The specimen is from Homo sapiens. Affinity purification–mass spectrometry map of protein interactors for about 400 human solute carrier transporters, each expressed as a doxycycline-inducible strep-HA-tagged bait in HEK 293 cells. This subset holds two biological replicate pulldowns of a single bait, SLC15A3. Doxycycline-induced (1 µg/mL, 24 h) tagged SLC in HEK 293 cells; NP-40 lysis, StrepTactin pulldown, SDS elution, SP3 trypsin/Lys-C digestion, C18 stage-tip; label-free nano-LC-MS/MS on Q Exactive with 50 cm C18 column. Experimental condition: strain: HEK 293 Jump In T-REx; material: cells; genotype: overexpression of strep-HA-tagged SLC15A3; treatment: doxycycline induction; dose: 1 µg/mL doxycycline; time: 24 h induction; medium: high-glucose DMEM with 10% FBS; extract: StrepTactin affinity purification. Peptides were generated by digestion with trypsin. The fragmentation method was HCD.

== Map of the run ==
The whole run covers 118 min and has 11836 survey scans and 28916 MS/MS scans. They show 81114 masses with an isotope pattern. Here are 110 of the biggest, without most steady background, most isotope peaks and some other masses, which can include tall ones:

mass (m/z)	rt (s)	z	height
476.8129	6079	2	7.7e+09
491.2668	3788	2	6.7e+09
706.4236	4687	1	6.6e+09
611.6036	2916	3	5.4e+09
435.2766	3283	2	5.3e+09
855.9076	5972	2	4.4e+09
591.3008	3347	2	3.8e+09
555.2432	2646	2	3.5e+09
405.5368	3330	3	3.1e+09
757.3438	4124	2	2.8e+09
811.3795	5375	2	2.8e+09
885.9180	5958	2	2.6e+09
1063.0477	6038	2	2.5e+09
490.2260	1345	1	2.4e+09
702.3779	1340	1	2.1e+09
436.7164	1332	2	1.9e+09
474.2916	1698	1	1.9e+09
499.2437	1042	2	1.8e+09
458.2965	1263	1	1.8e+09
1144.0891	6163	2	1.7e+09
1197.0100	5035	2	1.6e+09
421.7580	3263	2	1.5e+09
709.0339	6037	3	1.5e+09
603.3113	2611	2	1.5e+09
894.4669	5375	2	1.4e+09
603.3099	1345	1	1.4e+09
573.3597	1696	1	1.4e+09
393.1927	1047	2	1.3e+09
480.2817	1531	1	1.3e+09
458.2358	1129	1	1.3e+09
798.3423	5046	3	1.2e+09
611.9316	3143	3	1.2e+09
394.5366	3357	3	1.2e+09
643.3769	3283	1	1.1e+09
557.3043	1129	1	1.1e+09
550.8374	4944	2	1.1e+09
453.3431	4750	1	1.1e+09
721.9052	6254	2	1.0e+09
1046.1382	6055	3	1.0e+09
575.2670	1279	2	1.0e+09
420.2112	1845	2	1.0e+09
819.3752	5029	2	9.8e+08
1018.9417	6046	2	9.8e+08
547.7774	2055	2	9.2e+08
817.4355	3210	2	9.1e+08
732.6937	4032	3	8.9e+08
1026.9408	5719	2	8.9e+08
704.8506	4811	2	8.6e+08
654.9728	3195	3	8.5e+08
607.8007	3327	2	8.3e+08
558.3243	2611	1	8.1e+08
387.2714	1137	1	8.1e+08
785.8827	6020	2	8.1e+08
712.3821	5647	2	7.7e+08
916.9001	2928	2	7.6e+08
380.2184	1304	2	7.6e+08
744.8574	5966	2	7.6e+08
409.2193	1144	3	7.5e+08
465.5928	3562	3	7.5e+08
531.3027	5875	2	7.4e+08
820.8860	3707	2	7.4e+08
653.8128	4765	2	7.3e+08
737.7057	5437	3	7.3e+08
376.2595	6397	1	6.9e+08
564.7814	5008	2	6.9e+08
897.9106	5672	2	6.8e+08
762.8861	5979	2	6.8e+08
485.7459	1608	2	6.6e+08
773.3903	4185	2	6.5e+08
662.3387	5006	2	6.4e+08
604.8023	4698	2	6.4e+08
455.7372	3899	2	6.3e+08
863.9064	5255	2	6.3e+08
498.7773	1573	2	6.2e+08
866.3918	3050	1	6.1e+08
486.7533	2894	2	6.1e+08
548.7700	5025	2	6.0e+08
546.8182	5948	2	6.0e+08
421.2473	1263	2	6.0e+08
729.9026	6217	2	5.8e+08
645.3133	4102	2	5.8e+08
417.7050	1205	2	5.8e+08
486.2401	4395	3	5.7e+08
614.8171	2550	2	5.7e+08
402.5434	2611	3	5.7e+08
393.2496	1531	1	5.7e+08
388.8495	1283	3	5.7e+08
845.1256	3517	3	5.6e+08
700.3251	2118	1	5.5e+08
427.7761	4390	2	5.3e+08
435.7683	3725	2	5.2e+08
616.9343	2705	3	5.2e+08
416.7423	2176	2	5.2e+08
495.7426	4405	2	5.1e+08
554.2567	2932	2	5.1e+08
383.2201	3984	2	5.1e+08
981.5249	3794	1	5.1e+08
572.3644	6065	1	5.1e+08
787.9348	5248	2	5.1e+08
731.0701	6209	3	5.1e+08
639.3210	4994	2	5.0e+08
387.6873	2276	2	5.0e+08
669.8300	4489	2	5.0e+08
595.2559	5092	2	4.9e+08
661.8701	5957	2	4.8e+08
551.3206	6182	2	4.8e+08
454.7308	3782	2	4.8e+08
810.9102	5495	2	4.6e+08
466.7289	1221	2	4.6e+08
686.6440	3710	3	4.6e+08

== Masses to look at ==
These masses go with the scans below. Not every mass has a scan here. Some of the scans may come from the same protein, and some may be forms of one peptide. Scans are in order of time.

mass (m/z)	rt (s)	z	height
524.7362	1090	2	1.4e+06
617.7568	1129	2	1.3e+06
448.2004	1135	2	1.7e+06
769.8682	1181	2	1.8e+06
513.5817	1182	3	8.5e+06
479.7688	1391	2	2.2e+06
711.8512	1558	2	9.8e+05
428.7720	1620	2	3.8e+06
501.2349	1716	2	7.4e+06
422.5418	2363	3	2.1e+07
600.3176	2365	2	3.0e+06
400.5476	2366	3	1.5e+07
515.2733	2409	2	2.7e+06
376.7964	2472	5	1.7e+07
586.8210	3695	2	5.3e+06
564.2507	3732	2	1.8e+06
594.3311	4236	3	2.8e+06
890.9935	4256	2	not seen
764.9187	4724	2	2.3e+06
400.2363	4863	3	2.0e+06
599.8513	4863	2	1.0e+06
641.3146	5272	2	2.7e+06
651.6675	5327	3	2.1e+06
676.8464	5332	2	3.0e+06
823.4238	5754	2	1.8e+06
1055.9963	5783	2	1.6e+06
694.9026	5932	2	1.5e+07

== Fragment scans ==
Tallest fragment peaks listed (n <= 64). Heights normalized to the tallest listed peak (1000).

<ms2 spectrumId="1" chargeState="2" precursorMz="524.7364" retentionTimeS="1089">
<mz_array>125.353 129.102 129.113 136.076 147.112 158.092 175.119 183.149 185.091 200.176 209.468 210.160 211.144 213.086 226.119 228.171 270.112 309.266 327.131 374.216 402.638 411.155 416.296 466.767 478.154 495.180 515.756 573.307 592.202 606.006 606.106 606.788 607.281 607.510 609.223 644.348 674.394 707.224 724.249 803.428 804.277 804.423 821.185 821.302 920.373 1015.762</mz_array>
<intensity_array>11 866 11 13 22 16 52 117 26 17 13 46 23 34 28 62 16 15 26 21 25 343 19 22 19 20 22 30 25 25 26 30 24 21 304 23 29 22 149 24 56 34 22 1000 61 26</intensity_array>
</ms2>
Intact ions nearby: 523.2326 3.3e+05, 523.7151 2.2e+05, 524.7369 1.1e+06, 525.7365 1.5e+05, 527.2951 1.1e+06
Assignments: 175.119 (y1), 495.180 (y3), 609.223 (y4), 724.249 (y5), 821.302 (y6), 411.155 (y6++), 920.373 (y7), 228.171 (b2), 158.092 (y1-NH3), 478.154 (y3-NH3), 592.202 (y4-NH3), 707.224 (y5-NH3), 804.277 (y6-NH3), 402.638 (y6-NH3++), 210.160 (b2-H2O), 211.144 (b2-NH3), 200.176 (a2), 185.091 (PD-CO internal), 213.086 (PD internal), 327.131 (PDN internal), 129.113 (Imm-R)
Best candidate: KVPDNC(cam)C(cam)R (prob. 99%)

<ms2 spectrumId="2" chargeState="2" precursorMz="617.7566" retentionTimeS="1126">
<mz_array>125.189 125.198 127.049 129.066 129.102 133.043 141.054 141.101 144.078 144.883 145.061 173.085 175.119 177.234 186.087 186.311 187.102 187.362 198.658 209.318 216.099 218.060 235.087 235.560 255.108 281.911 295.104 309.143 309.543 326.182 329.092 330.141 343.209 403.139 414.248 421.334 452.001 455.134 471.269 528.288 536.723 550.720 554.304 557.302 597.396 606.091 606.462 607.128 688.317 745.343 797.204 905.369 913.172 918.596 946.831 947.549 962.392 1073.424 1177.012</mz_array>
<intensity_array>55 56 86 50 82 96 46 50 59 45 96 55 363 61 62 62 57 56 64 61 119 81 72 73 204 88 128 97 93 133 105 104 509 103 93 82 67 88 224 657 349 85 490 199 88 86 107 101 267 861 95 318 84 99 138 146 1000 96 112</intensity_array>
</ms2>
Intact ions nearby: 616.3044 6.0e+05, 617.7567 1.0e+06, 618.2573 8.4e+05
Assignments: 175.119 (y1), 343.209 (y3), 414.248 (y4), 471.269 (y5), 528.288 (y6), 688.317 (y7), 745.343 (y8), 905.369 (y9), 962.392 (y10), 145.061 (b2), 330.141 (b4), 326.182 (y3-NH3), 1073.424 (y11-NH3), 127.049 (b2-H2O), 255.108 (b3-H2O), 129.066 (GA internal), 186.087 (QG internal), 216.099 (SQ internal), 218.060 (GC(cam) internal), 403.139 (QGC(cam)G internal), 133.043 (Imm-C(cam))
Best candidate: GSQGC(cam)GC(cam)GGAPAR (prob. 99%)

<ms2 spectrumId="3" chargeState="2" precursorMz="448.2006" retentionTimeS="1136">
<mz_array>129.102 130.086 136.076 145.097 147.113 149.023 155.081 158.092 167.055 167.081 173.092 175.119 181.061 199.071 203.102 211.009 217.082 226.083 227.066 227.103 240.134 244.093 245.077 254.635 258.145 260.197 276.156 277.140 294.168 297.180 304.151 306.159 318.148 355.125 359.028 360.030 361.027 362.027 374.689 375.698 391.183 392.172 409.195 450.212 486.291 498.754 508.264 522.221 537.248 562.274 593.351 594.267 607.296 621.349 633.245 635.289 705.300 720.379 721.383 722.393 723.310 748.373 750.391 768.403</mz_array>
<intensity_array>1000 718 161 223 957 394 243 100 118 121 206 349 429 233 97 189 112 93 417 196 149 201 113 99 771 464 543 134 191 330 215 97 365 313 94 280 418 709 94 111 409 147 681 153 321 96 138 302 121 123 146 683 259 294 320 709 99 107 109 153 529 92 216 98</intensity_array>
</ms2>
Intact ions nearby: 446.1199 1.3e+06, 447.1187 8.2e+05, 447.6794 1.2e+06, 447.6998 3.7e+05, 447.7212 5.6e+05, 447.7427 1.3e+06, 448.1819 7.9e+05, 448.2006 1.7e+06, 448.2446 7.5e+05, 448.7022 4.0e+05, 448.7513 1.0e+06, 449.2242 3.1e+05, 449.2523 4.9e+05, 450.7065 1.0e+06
Assignments: 175.119 (y1), 306.159 (y2), 450.212 (y4), 537.248 (y5), 594.267 (y6), 723.310 (y7), 173.092 (b2), 158.092 (y1-NH3), 705.300 (y7-H2O), 155.081 (b2-H2O), 145.097 (a2)
Best candidate: ATEGSGSMR (prob. 99%)

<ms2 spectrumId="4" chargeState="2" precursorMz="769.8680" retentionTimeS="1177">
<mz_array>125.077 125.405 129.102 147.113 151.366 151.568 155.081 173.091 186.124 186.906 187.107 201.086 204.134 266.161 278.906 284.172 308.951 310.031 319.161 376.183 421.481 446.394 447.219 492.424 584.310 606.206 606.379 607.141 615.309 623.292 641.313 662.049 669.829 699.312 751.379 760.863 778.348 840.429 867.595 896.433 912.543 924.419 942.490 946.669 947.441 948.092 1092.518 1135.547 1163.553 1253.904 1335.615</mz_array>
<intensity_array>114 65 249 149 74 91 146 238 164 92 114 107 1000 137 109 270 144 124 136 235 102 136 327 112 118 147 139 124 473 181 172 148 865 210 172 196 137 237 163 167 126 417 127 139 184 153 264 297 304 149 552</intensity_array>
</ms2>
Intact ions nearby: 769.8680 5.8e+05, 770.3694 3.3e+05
Assignments: 147.113 (y1), 204.134 (y2), 319.161 (y3), 376.183 (y4), 447.219 (y5), 615.309 (y7), 840.429 (y10), 641.313 (y16++), 669.829 (y17++), 201.086 (b2), 699.312 (b9), 924.419 (b12), 1092.518 (b14), 1163.553 (b15), 1335.615 (b17), 129.102 (y1-H2O), 186.124 (y2-H2O), 187.107 (y2-NH3), 778.348 (b10-H2O), 173.091 (a2), 896.433 (a12), 760.863 (parent-H2O++), 155.081 (PG internal)
Best candidate: AEGGGGGGRPGAPAAGDGK (prob. 99%)

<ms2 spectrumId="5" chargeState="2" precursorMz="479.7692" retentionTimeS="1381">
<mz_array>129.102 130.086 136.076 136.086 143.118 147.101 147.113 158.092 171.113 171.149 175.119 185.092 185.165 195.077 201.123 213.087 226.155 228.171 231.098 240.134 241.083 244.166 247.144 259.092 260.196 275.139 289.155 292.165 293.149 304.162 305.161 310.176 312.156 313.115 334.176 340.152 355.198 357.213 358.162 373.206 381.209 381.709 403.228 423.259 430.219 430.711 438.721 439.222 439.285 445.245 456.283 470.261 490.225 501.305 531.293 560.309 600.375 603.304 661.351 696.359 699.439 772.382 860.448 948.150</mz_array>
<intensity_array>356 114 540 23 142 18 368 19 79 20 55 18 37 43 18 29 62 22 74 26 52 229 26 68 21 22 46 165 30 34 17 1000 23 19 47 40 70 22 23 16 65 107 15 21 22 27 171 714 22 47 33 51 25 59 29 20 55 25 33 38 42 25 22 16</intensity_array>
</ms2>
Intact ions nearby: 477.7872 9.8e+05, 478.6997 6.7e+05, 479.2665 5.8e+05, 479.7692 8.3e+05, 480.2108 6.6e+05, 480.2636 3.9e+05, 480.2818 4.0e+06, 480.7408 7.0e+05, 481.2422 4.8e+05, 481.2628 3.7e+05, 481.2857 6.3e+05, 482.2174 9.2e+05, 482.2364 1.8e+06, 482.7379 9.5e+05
Assignments: 147.113 (y1), 244.166 (y2), 373.206 (y3), 501.305 (y4), 600.375 (y5), 699.439 (y6), 259.092 (b2), 358.162 (b3), 129.102 (y1-H2O), 130.086 (y1-NH3), 226.155 (y2-H2O), 355.198 (y3-H2O), 241.083 (b2-H2O), 340.152 (b3-H2O), 439.222 (b4-H2O), 696.359 (b6-H2O), 231.098 (a2), 470.261 (parent-H2O++), 357.213 (VKE internal), 456.283 (EVVK internal)
Best candidate: EEVVKEPK at M+1 (prob. 99%)

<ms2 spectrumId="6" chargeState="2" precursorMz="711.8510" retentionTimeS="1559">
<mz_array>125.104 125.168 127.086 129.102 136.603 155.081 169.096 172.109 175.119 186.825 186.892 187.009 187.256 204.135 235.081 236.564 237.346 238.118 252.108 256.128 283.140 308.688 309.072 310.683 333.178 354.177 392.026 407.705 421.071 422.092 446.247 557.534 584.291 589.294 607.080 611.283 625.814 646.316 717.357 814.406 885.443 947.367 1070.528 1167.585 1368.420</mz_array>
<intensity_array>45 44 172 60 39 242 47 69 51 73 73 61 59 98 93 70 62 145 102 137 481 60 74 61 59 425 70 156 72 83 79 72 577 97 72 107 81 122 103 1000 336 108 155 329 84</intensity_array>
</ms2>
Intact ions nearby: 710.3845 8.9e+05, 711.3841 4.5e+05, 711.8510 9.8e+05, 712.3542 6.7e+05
Assignments: 204.135 (y2), 333.178 (y3), 589.294 (y7), 646.316 (y8), 717.357 (y9), 814.406 (y10), 407.705 (y10++), 885.443 (y11), 1070.528 (y13), 1167.585 (y14), 584.291 (y14++), 155.081 (b2), 256.128 (b3), 129.102 (y1-H2O), 625.814 (y15-H2O++), 238.118 (b3-H2O), 127.086 (a2), 169.096 (AP internal), 283.140 (PGQ internal), 354.177 (PGQA internal)
Best candidate: GPTPGQAPAGGAGAEGK (prob. 99%)

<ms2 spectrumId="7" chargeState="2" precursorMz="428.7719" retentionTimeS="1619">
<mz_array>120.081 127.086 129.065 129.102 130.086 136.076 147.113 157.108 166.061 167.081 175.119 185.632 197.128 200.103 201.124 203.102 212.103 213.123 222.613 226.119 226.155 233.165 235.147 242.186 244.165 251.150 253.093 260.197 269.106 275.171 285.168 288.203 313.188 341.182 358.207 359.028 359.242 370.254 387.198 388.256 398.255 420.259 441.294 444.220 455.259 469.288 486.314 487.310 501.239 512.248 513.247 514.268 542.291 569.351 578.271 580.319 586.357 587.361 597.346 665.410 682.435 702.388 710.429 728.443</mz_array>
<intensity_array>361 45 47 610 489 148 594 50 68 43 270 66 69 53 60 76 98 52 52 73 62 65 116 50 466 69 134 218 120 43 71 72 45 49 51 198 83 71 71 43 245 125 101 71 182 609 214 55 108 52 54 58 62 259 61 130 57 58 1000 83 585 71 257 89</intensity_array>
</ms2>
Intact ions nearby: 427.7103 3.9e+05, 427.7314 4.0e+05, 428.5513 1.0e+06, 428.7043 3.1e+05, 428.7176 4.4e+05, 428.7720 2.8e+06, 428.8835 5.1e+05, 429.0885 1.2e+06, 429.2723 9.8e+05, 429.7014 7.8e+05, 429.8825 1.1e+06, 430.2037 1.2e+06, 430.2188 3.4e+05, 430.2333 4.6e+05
Assignments: 147.113 (y1), 260.197 (y2), 388.256 (y3), 285.168 (b2), 398.255 (b3), 469.288 (b4), 235.147 (b4++), 597.346 (b5), 710.429 (b6), 129.102 (y1-H2O), 130.086 (y1-NH3), 242.186 (y2-H2O), 580.319 (b5-NH3), 370.254 (a3), 441.294 (a4), 569.351 (a5), 682.435 (a6), 420.259 (parent-NH3++), 313.188 (QIA internal)
Best candidate: RQIAQLK (prob. 95%)

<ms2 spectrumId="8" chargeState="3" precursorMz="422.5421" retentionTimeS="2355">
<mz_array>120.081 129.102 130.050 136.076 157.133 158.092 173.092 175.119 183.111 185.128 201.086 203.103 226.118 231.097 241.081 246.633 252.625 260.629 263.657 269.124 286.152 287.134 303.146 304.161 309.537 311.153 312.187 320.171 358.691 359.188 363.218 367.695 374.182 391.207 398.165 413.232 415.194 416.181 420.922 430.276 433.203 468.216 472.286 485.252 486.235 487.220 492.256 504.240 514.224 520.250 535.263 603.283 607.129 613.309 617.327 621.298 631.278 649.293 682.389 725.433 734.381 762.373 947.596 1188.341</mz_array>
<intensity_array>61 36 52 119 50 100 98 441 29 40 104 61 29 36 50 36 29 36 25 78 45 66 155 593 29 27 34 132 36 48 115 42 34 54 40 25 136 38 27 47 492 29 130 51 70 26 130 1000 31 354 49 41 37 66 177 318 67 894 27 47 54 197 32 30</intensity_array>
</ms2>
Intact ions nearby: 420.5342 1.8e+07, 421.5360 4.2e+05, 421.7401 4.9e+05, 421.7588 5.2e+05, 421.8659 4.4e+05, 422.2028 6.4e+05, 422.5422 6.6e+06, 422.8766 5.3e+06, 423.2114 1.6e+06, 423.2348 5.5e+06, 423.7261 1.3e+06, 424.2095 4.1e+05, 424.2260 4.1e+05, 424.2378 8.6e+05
Assignments: 175.119 (y1), 304.161 (y2), 433.203 (y3), 286.152 (b2), 415.194 (b3), 486.235 (b4), 287.134 (b5++), 158.092 (y1-NH3), 416.181 (y3-NH3), 762.373 (y6-H2O), 269.124 (b2-NH3), 398.165 (b3-NH3), 468.216 (b4-H2O), 120.081 (Imm-F)
Best candidate: Q(deam)REASFIEER (prob. 80%) / QR(cit)EASFIEER (prob. 15%)
These differ only in where the modification sits.

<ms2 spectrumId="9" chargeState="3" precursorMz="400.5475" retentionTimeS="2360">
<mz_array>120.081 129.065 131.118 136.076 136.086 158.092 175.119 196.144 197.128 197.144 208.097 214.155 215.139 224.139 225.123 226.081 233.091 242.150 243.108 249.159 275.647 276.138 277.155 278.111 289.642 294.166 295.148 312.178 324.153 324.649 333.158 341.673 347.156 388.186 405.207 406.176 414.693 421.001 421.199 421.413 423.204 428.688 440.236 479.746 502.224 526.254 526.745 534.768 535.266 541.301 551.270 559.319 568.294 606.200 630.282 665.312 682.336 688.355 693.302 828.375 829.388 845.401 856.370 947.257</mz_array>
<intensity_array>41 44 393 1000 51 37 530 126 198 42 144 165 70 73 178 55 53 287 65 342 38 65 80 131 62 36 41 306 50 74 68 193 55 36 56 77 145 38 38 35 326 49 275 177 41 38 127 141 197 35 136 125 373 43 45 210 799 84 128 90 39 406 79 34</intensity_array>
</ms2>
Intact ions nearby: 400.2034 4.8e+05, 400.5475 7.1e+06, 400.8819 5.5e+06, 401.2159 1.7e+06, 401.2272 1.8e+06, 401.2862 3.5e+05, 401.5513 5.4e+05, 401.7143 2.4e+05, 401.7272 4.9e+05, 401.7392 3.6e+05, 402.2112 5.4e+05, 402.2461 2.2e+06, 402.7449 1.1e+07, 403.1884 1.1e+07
Assignments: 175.119 (y1), 312.178 (y2), 440.236 (y3), 568.294 (y4), 682.336 (y5), 341.673 (y5++), 845.401 (y6), 423.204 (y6++), 479.746 (y7++), 242.150 (b2), 158.092 (y1-NH3), 294.166 (y2-H2O), 295.148 (y2-NH3), 551.270 (y4-NH3), 276.138 (y4-NH3++), 665.312 (y5-NH3), 333.158 (y5-NH3++), 828.375 (y6-NH3), 414.693 (y6-NH3++), 535.266 (y8-NH3++), 224.139 (b2-H2O), 225.123 (b2-NH3), 214.155 (a2), 243.108 (NQ internal), 249.159 (LY-CO internal), 277.155 (LY internal), 278.111 (YN internal), 136.076 (Imm-Y)
Best candidate: LQLYNQQHR (prob. 99%)

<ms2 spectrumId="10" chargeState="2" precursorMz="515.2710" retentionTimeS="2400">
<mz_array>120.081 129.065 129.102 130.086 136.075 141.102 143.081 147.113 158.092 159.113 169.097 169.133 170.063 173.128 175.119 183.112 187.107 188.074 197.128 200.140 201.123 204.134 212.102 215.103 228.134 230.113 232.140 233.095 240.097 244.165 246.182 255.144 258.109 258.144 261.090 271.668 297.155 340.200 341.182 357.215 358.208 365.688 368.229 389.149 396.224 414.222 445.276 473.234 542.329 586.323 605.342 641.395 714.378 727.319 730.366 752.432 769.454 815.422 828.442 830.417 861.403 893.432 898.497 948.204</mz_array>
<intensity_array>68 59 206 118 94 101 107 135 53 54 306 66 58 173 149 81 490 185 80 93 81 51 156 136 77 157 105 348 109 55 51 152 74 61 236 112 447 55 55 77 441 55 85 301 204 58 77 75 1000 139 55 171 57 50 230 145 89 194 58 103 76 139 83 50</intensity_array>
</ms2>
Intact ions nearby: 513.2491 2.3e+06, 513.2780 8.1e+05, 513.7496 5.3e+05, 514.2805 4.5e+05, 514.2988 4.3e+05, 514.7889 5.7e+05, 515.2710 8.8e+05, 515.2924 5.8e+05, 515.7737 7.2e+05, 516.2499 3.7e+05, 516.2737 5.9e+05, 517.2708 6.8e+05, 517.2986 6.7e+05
Assignments: 147.113 (y1), 246.182 (y2), 445.276 (y4), 542.329 (y5), 271.668 (y5++), 641.395 (y6), 769.454 (y7), 898.497 (y8), 261.090 (b2), 389.149 (b3), 129.102 (y1-H2O), 130.086 (y1-NH3), 357.215 (y3-NH3), 752.432 (y7-NH3), 233.095 (a2), 297.155 (PAQ internal), 396.224 (QVPA internal)
Best candidate: MEQVPAQVK (prob. 99%)

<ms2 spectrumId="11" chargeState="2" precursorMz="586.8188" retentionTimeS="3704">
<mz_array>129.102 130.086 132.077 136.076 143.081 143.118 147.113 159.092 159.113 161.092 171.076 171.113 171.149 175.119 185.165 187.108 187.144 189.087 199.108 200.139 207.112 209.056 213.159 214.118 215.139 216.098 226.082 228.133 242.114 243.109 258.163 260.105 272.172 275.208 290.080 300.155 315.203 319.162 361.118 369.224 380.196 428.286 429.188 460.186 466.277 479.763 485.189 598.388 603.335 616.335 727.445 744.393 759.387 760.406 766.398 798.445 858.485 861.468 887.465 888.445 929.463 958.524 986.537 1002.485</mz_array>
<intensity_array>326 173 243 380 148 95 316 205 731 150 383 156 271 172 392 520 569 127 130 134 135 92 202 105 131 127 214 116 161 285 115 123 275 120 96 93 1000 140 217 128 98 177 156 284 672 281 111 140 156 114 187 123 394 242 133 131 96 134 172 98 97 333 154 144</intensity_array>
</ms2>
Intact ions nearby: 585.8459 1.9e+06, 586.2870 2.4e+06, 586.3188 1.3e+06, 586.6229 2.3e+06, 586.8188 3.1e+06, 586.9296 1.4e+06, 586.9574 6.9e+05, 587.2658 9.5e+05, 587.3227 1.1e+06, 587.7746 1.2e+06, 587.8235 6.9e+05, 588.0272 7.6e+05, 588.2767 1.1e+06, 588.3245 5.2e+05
Assignments: 147.113 (y1), 315.203 (y3), 428.286 (y4), 598.388 (y6), 887.465 (y8), 986.537 (y9), 187.108 (b2), 129.102 (y1-H2O), 130.086 (y1-NH3), 200.139 (y2-H2O), 159.113 (a2), 300.155 (EAV internal), 361.118 (C(cam)EA internal), 460.186 (VC(cam)EA internal)
Best candidate: SVVC(cam)EAVIPAK (prob. 99%)
Another precursor seems to contribute: STAYEDYYYHPPPR [z=3] - 175.119 (y1), 189.087 (b2), 272.172 (y2), 369.224 (y3), 466.277 (y4), 603.335 (y5), 766.398 (y6), 929.463 (y7)

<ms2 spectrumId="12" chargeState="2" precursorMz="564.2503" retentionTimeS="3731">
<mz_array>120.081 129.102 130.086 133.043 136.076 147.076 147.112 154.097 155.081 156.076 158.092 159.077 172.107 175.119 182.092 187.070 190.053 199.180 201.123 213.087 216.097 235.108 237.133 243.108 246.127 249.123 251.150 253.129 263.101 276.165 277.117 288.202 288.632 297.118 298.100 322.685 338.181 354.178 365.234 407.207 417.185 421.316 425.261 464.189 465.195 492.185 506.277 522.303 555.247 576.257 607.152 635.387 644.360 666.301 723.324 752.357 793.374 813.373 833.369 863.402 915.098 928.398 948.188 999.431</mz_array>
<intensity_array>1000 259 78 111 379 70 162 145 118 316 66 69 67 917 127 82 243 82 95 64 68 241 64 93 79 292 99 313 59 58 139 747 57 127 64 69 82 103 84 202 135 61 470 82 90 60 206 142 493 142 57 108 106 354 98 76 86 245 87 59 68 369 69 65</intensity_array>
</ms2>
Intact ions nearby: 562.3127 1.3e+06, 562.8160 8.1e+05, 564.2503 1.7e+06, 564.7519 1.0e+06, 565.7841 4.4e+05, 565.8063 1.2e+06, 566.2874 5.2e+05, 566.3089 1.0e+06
Assignments: 175.119 (y1), 276.165 (y2), 407.207 (y3), 506.277 (y4), 666.301 (y5), 813.373 (y6), 928.398 (y7), 999.431 (y8), 158.092 (y1-NH3), 182.092 (b2-H2O), 297.118 (b3-H2O), 298.100 (b3-NH3), 172.107 (a2), 555.247 (parent-H2O++), 120.081 (Imm-F), 133.043 (Imm-C(cam))
Best candidate: QADFC(cam)VMTR (prob. 99%)

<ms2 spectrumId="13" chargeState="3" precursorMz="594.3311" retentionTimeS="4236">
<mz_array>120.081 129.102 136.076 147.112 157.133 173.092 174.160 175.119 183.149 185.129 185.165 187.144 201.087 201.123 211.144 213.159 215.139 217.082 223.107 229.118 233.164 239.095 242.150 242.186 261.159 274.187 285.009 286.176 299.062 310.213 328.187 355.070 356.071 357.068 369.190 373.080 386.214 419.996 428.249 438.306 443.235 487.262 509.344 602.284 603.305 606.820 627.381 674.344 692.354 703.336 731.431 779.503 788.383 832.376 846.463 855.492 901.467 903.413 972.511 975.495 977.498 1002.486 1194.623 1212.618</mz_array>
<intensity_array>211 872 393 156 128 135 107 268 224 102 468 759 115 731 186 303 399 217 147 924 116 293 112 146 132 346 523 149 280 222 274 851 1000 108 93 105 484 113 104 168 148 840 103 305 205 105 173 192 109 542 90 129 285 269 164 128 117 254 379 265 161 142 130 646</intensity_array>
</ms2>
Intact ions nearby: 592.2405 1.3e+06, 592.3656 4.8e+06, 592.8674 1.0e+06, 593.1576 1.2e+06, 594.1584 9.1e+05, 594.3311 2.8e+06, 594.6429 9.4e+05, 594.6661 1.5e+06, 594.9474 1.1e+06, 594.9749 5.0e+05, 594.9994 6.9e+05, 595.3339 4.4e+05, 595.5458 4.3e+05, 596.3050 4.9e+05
Assignments: 175.119 (y1), 386.214 (y3), 487.262 (y4), 602.284 (y5), 703.336 (y6), 832.376 (y7), 903.413 (y8), 1002.486 (y9), 1212.618 (y11), 606.820 (y11++), 229.118 (b2), 328.187 (b3), 779.503 (b7), 369.190 (y3-NH3), 201.123 (a2), 310.213 (PLV internal), 438.306 (VIKP internal)
Best candidate: VEVIKPLVAETDTPNR (prob. 99%)
Another precursor seems to contribute: TIALNGVEDVR [z=2] - 215.139 (b2), 274.187 (y2), 286.176 (b3), 674.344 (y6), 901.467 (y8), 972.511 (y9)

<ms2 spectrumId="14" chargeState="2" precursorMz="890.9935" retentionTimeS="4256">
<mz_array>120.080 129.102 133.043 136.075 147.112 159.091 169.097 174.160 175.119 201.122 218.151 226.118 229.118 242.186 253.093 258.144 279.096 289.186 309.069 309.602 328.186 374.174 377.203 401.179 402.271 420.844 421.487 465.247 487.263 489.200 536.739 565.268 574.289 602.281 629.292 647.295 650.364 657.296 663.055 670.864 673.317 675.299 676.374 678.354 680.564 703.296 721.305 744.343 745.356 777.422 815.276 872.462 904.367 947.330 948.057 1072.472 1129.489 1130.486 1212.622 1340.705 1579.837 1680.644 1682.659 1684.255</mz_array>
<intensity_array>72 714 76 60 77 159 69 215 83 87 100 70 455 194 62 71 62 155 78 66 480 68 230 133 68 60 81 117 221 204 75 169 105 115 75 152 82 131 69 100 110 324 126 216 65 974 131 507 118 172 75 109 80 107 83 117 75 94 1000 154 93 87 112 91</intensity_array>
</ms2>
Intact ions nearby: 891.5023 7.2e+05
The same neutral mass as scan 13, at another charge and at about the same time. Recurring here: that scan's b2, b3, y1, y4, y5 and y11.
Assignments: 175.119 (y1), 487.263 (y4), 602.281 (y5), 1212.622 (y11), 1340.705 (y12), 670.864 (y12++), 229.118 (b2), 328.186 (b3), 201.122 (a2)
Best candidate: VEVIKPLVAETDTPNR (prob. 90%)

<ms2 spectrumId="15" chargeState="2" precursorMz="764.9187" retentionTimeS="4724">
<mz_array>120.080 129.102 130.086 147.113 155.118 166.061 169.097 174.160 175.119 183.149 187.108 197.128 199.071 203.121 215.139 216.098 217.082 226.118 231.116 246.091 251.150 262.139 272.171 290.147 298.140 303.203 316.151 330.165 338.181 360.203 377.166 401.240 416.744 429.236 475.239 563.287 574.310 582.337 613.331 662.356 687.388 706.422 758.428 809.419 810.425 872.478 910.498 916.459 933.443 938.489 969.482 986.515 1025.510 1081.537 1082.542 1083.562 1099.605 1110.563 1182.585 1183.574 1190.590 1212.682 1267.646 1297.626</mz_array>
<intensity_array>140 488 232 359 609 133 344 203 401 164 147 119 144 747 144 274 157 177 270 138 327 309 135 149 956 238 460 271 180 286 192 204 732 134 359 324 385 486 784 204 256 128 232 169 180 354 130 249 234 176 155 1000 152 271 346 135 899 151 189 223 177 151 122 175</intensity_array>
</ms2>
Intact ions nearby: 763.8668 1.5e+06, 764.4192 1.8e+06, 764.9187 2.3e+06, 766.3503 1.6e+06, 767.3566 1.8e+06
Assignments: 175.119 (y1), 338.181 (y2), 475.239 (y3), 574.310 (y4), 687.388 (y5), 758.428 (y6), 872.478 (y7), 986.515 (y8), 1099.605 (y9), 1212.682 (y10), 187.108 (b2), 316.151 (b3), 429.236 (b4), 969.482 (y8-NH3), 662.356 (y11-H2O++), 169.097 (b2-H2O), 298.140 (b3-H2O), 401.240 (a4), 330.165 (SEI internal)
Best candidate: VSEIINNAIVHYR at M+1 (prob. 99%)

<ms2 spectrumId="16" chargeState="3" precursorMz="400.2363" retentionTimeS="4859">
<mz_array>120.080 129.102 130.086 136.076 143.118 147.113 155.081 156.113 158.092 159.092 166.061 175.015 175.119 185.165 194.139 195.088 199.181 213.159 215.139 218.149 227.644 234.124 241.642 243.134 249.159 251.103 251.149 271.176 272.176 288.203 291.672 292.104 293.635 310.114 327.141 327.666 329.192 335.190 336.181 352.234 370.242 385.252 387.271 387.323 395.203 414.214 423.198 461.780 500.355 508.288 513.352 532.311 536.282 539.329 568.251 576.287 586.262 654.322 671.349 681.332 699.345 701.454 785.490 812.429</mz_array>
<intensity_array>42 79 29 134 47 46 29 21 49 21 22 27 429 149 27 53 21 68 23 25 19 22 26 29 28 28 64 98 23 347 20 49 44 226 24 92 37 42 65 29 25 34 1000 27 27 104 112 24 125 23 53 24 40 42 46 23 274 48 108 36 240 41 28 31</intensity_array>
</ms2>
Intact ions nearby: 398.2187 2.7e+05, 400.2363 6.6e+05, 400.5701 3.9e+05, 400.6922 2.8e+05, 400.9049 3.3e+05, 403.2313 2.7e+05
Assignments: 175.119 (y1), 288.203 (y2), 387.271 (y3), 194.139 (y3++), 500.355 (y4), 785.490 (y7), 461.780 (y8++), 414.214 (b3), 586.262 (b5), 293.635 (b5++), 699.345 (b6), 812.429 (b7), 158.092 (y1-NH3), 271.176 (y2-NH3), 370.242 (y3-NH3), 568.251 (b5-H2O), 681.332 (b6-H2O), 249.159 (a2), 671.349 (a6), 185.165 (IV-CO internal), 195.088 (HG internal), 213.159 (IV internal), 251.149 (LH internal), 310.114 (HGD internal), 423.198 (LHGD internal), 136.076 (Imm-Y)
Best candidate: YLHGDLIVIR (prob. 99%)

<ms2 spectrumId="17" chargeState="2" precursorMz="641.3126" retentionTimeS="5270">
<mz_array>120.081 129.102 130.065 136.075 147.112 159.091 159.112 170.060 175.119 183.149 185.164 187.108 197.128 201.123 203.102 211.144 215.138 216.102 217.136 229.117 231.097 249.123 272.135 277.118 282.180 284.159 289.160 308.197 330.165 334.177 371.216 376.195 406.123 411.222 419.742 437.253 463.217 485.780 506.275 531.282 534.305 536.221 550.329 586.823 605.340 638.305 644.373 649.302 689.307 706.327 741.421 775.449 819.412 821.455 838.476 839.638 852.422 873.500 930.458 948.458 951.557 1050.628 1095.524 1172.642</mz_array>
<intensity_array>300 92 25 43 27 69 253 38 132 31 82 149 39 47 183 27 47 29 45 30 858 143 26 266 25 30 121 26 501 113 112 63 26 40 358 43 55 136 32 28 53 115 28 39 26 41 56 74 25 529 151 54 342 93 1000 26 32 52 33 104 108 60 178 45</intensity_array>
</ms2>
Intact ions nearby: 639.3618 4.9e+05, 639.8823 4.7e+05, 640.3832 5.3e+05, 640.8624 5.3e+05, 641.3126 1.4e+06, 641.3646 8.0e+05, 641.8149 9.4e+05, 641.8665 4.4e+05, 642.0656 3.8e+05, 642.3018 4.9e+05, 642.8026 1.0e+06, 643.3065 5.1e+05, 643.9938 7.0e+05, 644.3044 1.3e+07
Assignments: 175.119 (y1), 289.160 (y2), 376.195 (y3), 536.221 (y4), 649.302 (y5), 706.327 (y6), 819.412 (y7), 948.458 (y8), 1095.524 (y9), 187.108 (b2), 334.177 (b3), 463.217 (b4), 272.135 (y2-NH3), 689.307 (y6-NH3), 930.458 (y8-H2O), 159.112 (a2), 120.081 (Imm-F)
Best candidate: SVFEIGLC(cam)SNR (prob. 90%)
Another precursor seems to contribute: TEVIPPLIENR [z=2] - 231.097 (b2), 330.165 (b3), 644.373 (y5), 741.421 (y6), 838.476 (y7), 951.557 (y8), 1050.628 (y9)

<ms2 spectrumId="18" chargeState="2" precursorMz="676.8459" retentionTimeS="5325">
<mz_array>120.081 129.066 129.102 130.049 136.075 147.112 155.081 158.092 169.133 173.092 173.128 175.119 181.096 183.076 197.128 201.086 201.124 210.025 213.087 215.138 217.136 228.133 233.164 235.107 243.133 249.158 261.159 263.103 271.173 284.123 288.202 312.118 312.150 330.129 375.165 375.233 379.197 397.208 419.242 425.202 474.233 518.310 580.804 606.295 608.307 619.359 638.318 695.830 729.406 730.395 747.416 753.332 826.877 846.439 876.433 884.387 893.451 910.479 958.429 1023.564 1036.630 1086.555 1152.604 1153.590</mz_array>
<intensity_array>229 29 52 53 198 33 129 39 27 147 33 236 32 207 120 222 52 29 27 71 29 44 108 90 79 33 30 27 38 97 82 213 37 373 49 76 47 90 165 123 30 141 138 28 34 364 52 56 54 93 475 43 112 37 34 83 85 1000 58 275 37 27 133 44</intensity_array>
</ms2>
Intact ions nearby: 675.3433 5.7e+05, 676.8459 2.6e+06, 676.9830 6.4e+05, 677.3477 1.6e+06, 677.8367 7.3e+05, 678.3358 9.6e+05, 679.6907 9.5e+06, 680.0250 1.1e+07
Assignments: 175.119 (y1), 288.202 (y2), 419.242 (y3), 518.310 (y4), 619.359 (y5), 747.416 (y6), 910.479 (y7), 1023.564 (y8), 1152.604 (y9), 201.086 (b2), 330.129 (b3), 158.092 (y1-NH3), 271.173 (y2-NH3), 729.406 (y6-H2O), 730.395 (y6-NH3), 893.451 (y7-NH3), 183.076 (b2-H2O), 312.118 (b3-H2O), 425.202 (b4-H2O), 173.092 (a2), 173.128 (TV-CO internal), 201.124 (TV internal), 215.138 (EI-CO internal), 243.133 (EI internal), 136.075 (Imm-Y)
Best candidate: EAEIYQTVMLR (prob. 99%)

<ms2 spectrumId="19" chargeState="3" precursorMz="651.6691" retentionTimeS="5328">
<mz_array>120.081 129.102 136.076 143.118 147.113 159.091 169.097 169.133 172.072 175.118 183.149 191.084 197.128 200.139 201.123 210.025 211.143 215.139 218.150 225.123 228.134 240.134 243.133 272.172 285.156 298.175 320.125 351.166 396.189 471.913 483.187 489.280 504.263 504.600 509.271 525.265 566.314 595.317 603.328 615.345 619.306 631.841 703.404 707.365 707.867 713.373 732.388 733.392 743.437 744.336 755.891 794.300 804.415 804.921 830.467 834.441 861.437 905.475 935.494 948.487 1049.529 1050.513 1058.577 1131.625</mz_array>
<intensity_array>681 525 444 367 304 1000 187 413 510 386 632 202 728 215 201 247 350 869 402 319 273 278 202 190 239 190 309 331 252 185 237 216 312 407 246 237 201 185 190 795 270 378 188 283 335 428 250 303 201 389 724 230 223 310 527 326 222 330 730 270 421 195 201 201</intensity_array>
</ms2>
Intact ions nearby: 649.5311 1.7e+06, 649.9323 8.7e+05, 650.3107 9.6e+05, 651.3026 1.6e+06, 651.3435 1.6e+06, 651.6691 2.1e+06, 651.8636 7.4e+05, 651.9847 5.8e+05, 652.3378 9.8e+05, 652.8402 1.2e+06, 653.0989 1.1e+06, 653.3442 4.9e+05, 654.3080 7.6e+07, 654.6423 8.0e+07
Assignments: 147.113 (y1), 1049.529 (y10), 525.265 (y10++), 707.365 (y14++), 755.891 (y15++), 804.415 (y16++), 129.102 (y1-H2O), 159.091 (Imm-W), 707.867 (y14++ iso1), 804.921 (y16++ iso1)
Best candidate: SAWPPPGPIPAGHWEAGPK at M+1 (prob. 70%)

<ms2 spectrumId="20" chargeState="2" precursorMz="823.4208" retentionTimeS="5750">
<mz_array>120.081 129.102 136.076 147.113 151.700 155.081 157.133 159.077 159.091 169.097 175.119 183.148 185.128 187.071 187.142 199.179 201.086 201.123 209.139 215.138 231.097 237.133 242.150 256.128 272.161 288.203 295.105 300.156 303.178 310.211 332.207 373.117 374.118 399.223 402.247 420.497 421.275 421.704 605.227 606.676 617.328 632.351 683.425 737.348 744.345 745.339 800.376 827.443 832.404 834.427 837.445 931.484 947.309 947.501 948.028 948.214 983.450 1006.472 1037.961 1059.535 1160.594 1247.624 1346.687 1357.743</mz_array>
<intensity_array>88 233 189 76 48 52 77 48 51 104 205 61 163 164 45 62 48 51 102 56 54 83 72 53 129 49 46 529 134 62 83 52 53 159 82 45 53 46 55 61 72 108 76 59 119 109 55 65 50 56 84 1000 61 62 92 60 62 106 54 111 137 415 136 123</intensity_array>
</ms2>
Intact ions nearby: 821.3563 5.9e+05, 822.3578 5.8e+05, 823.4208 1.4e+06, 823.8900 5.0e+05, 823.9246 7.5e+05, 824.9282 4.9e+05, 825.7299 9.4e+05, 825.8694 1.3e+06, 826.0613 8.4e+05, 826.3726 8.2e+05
Assignments: 175.119 (y1), 288.203 (y2), 402.247 (y3), 632.351 (y5), 834.427 (y7), 931.484 (y8), 1059.535 (y9), 1160.594 (y10), 1247.624 (y11), 1346.687 (y12), 187.071 (b2), 300.156 (b3), 399.223 (b4), 159.077 (a2), 272.161 (a3), 157.133 (AI-CO internal), 169.097 (PA internal), 185.128 (AI internal)
Best candidate: DAIVSTQPAMMVNLR (prob. 99%)

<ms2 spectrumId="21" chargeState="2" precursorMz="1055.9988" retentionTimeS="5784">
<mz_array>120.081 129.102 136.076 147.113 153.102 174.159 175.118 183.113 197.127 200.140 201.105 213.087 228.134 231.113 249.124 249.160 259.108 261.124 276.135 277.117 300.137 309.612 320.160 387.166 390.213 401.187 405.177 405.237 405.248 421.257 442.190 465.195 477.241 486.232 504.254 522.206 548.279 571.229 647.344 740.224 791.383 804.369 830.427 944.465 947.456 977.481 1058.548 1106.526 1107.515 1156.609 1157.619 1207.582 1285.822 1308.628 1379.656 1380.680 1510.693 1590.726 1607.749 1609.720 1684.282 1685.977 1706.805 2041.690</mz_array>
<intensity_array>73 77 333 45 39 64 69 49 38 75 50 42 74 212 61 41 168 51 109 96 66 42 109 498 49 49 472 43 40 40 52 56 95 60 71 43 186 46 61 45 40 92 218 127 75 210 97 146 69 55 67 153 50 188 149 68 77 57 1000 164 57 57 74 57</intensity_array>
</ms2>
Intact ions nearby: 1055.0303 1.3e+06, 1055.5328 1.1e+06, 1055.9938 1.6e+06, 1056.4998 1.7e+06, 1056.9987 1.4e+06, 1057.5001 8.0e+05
Assignments: 175.118 (y1), 390.213 (y3), 477.241 (y4), 548.279 (y5), 647.344 (y6), 977.481 (y9), 1106.526 (y10), 1207.582 (y11), 1308.628 (y12), 1379.656 (y13), 1510.693 (y14), 1607.749 (y15), 804.369 (y15++), 1706.805 (y16), 277.117 (b2), 405.177 (b3), 1590.726 (y15-NH3), 259.108 (b2-H2O), 387.166 (b3-H2O), 486.232 (b4-H2O), 249.124 (a2), 197.127 (VP internal), 200.140 (QV-CO internal), 228.134 (QV internal), 276.135 (FQ internal), 300.137 (PMA internal), 401.187 (PMAT internal), 120.081 (Imm-F)
Best candidate: EFQVPMATTEGC(cam)LVASTNR (prob. 99%)

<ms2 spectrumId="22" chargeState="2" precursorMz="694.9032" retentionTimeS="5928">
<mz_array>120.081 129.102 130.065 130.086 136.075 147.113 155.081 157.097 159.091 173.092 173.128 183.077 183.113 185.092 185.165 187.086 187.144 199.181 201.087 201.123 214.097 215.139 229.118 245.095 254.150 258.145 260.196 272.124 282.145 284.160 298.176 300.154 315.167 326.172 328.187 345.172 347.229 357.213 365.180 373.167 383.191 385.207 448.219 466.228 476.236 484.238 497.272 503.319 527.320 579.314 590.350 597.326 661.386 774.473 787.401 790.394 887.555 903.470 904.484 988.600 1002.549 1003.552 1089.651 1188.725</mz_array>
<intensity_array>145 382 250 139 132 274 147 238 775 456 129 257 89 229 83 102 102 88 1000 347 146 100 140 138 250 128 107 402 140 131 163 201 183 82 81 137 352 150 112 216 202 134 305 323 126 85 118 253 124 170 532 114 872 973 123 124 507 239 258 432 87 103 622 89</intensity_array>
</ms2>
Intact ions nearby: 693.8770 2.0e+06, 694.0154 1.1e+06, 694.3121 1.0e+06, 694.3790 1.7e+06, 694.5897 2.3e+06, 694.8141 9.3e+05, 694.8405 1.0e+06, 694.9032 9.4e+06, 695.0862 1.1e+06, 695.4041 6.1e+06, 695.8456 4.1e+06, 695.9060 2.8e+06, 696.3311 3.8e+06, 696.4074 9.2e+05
Assignments: 147.113 (y1), 260.196 (y2), 347.229 (y3), 503.319 (y5), 590.350 (y6), 661.386 (y7), 774.473 (y8), 887.555 (y9), 988.600 (y10), 1089.651 (y11), 1188.725 (y12), 201.087 (b2), 300.154 (b3), 129.102 (y1-H2O), 130.086 (y1-NH3), 183.077 (b2-H2O), 282.145 (b3-H2O), 383.191 (b4-H2O), 484.238 (b5-H2O), 597.326 (b6-H2O), 173.092 (a2), 157.097 (GV internal), 173.128 (VT-CO internal), 183.113 (VT-H2O internal), 187.144 (TL-CO internal), 201.123 (VT internal), 215.139 (TL internal), 315.167 (ASGV internal), 357.213 (GVSI internal)
Best candidate: EAVTTLIASGVSIK (prob. 99%)

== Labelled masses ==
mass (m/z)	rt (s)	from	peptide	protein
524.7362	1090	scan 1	KVPDNC(cam)C(cam)R	HMGCR
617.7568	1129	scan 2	GSQGC(cam)GC(cam)GGAPAR	EDA
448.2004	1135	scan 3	ATEGSGSMR	UFL1
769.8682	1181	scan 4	AEGGGGGGRPGAPAAGDGK	HNRNPU
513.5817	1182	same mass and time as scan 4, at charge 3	AEGGGGGGRPGAPAAGDGK	HNRNPU
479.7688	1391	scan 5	EEVVKEPK at M+1	CCAR2
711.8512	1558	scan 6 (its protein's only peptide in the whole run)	GPTPGQAPAGGAGAEGK	SAMD11 (rests on one peptide)
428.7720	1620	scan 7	RQIAQLK	CSGALNACT2 (or a close relative)
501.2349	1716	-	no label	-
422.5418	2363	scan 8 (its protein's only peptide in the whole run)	Q(deam)REASFIEER (site uncertain)	CCDC183 (rests on one peptide)
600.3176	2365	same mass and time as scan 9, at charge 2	LQLYNQQHR	TSPAN33
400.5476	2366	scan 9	LQLYNQQHR	TSPAN33
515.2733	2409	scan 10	MEQVPAQVK	CDKAL1
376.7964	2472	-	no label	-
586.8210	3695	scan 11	SVVC(cam)EAVIPAK	HMGCR
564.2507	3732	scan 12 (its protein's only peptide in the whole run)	QADFC(cam)VMTR	PEMT (or a close relative) (rests on one peptide)
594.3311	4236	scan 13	VEVIKPLVAETDTPNR	HMGCR
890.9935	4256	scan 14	VEVIKPLVAETDTPNR	HMGCR
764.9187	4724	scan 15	VSEIINNAIVHYR at M+1	TSPAN33
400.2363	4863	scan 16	YLHGDLIVIR	CSGALNACT2
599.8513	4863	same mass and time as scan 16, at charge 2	YLHGDLIVIR	CSGALNACT2
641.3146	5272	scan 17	SVFEIGLC(cam)SNR	ATP2C1
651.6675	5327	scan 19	SAWPPPGPIPAGHWEAGPK at M+1 (uncertain)	SCAP, if the peptide is right
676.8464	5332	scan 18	EAEIYQTVMLR	TGFBR1 (or a close relative)
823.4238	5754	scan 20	DAIVSTQPAMMVNLR	C2CD2L
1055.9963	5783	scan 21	EFQVPMATTEGC(cam)LVASTNR	HMGCR
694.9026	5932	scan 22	EAVTTLIASGVSIK	ATP2C1

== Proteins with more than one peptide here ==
- Scans 1, 11, 13, 14 and 21: 4 peptides of 3-hydroxy-3-methylglutaryl-coenzyme A reductase (HMGCR, P04035). These scans cover residues 363-370, 397-412, 550-568 and 705-715 of its 888 residues.
- Scans 7 and 16: 2 peptides of Chondroitin sulfate N-acetylgalactosaminyltransferase 2 (CSGALNACT2, Q8N6G5). These scans cover residues 77-83 and 466-475 of its 542 residues. 1 of the peptides could also come from a close relative.
- Scans 9 and 15: 2 peptides of Tetraspanin-33 (TSPAN33, Q86UF1). These scans cover residues 126-138 and 270-278 of its 283 residues.
- Scans 17 and 22: 2 peptides of Calcium-transporting ATPase type 2C member 1 (ATP2C1, P98194). These scans cover residues 554-567 and 832-842 of its 919 residues.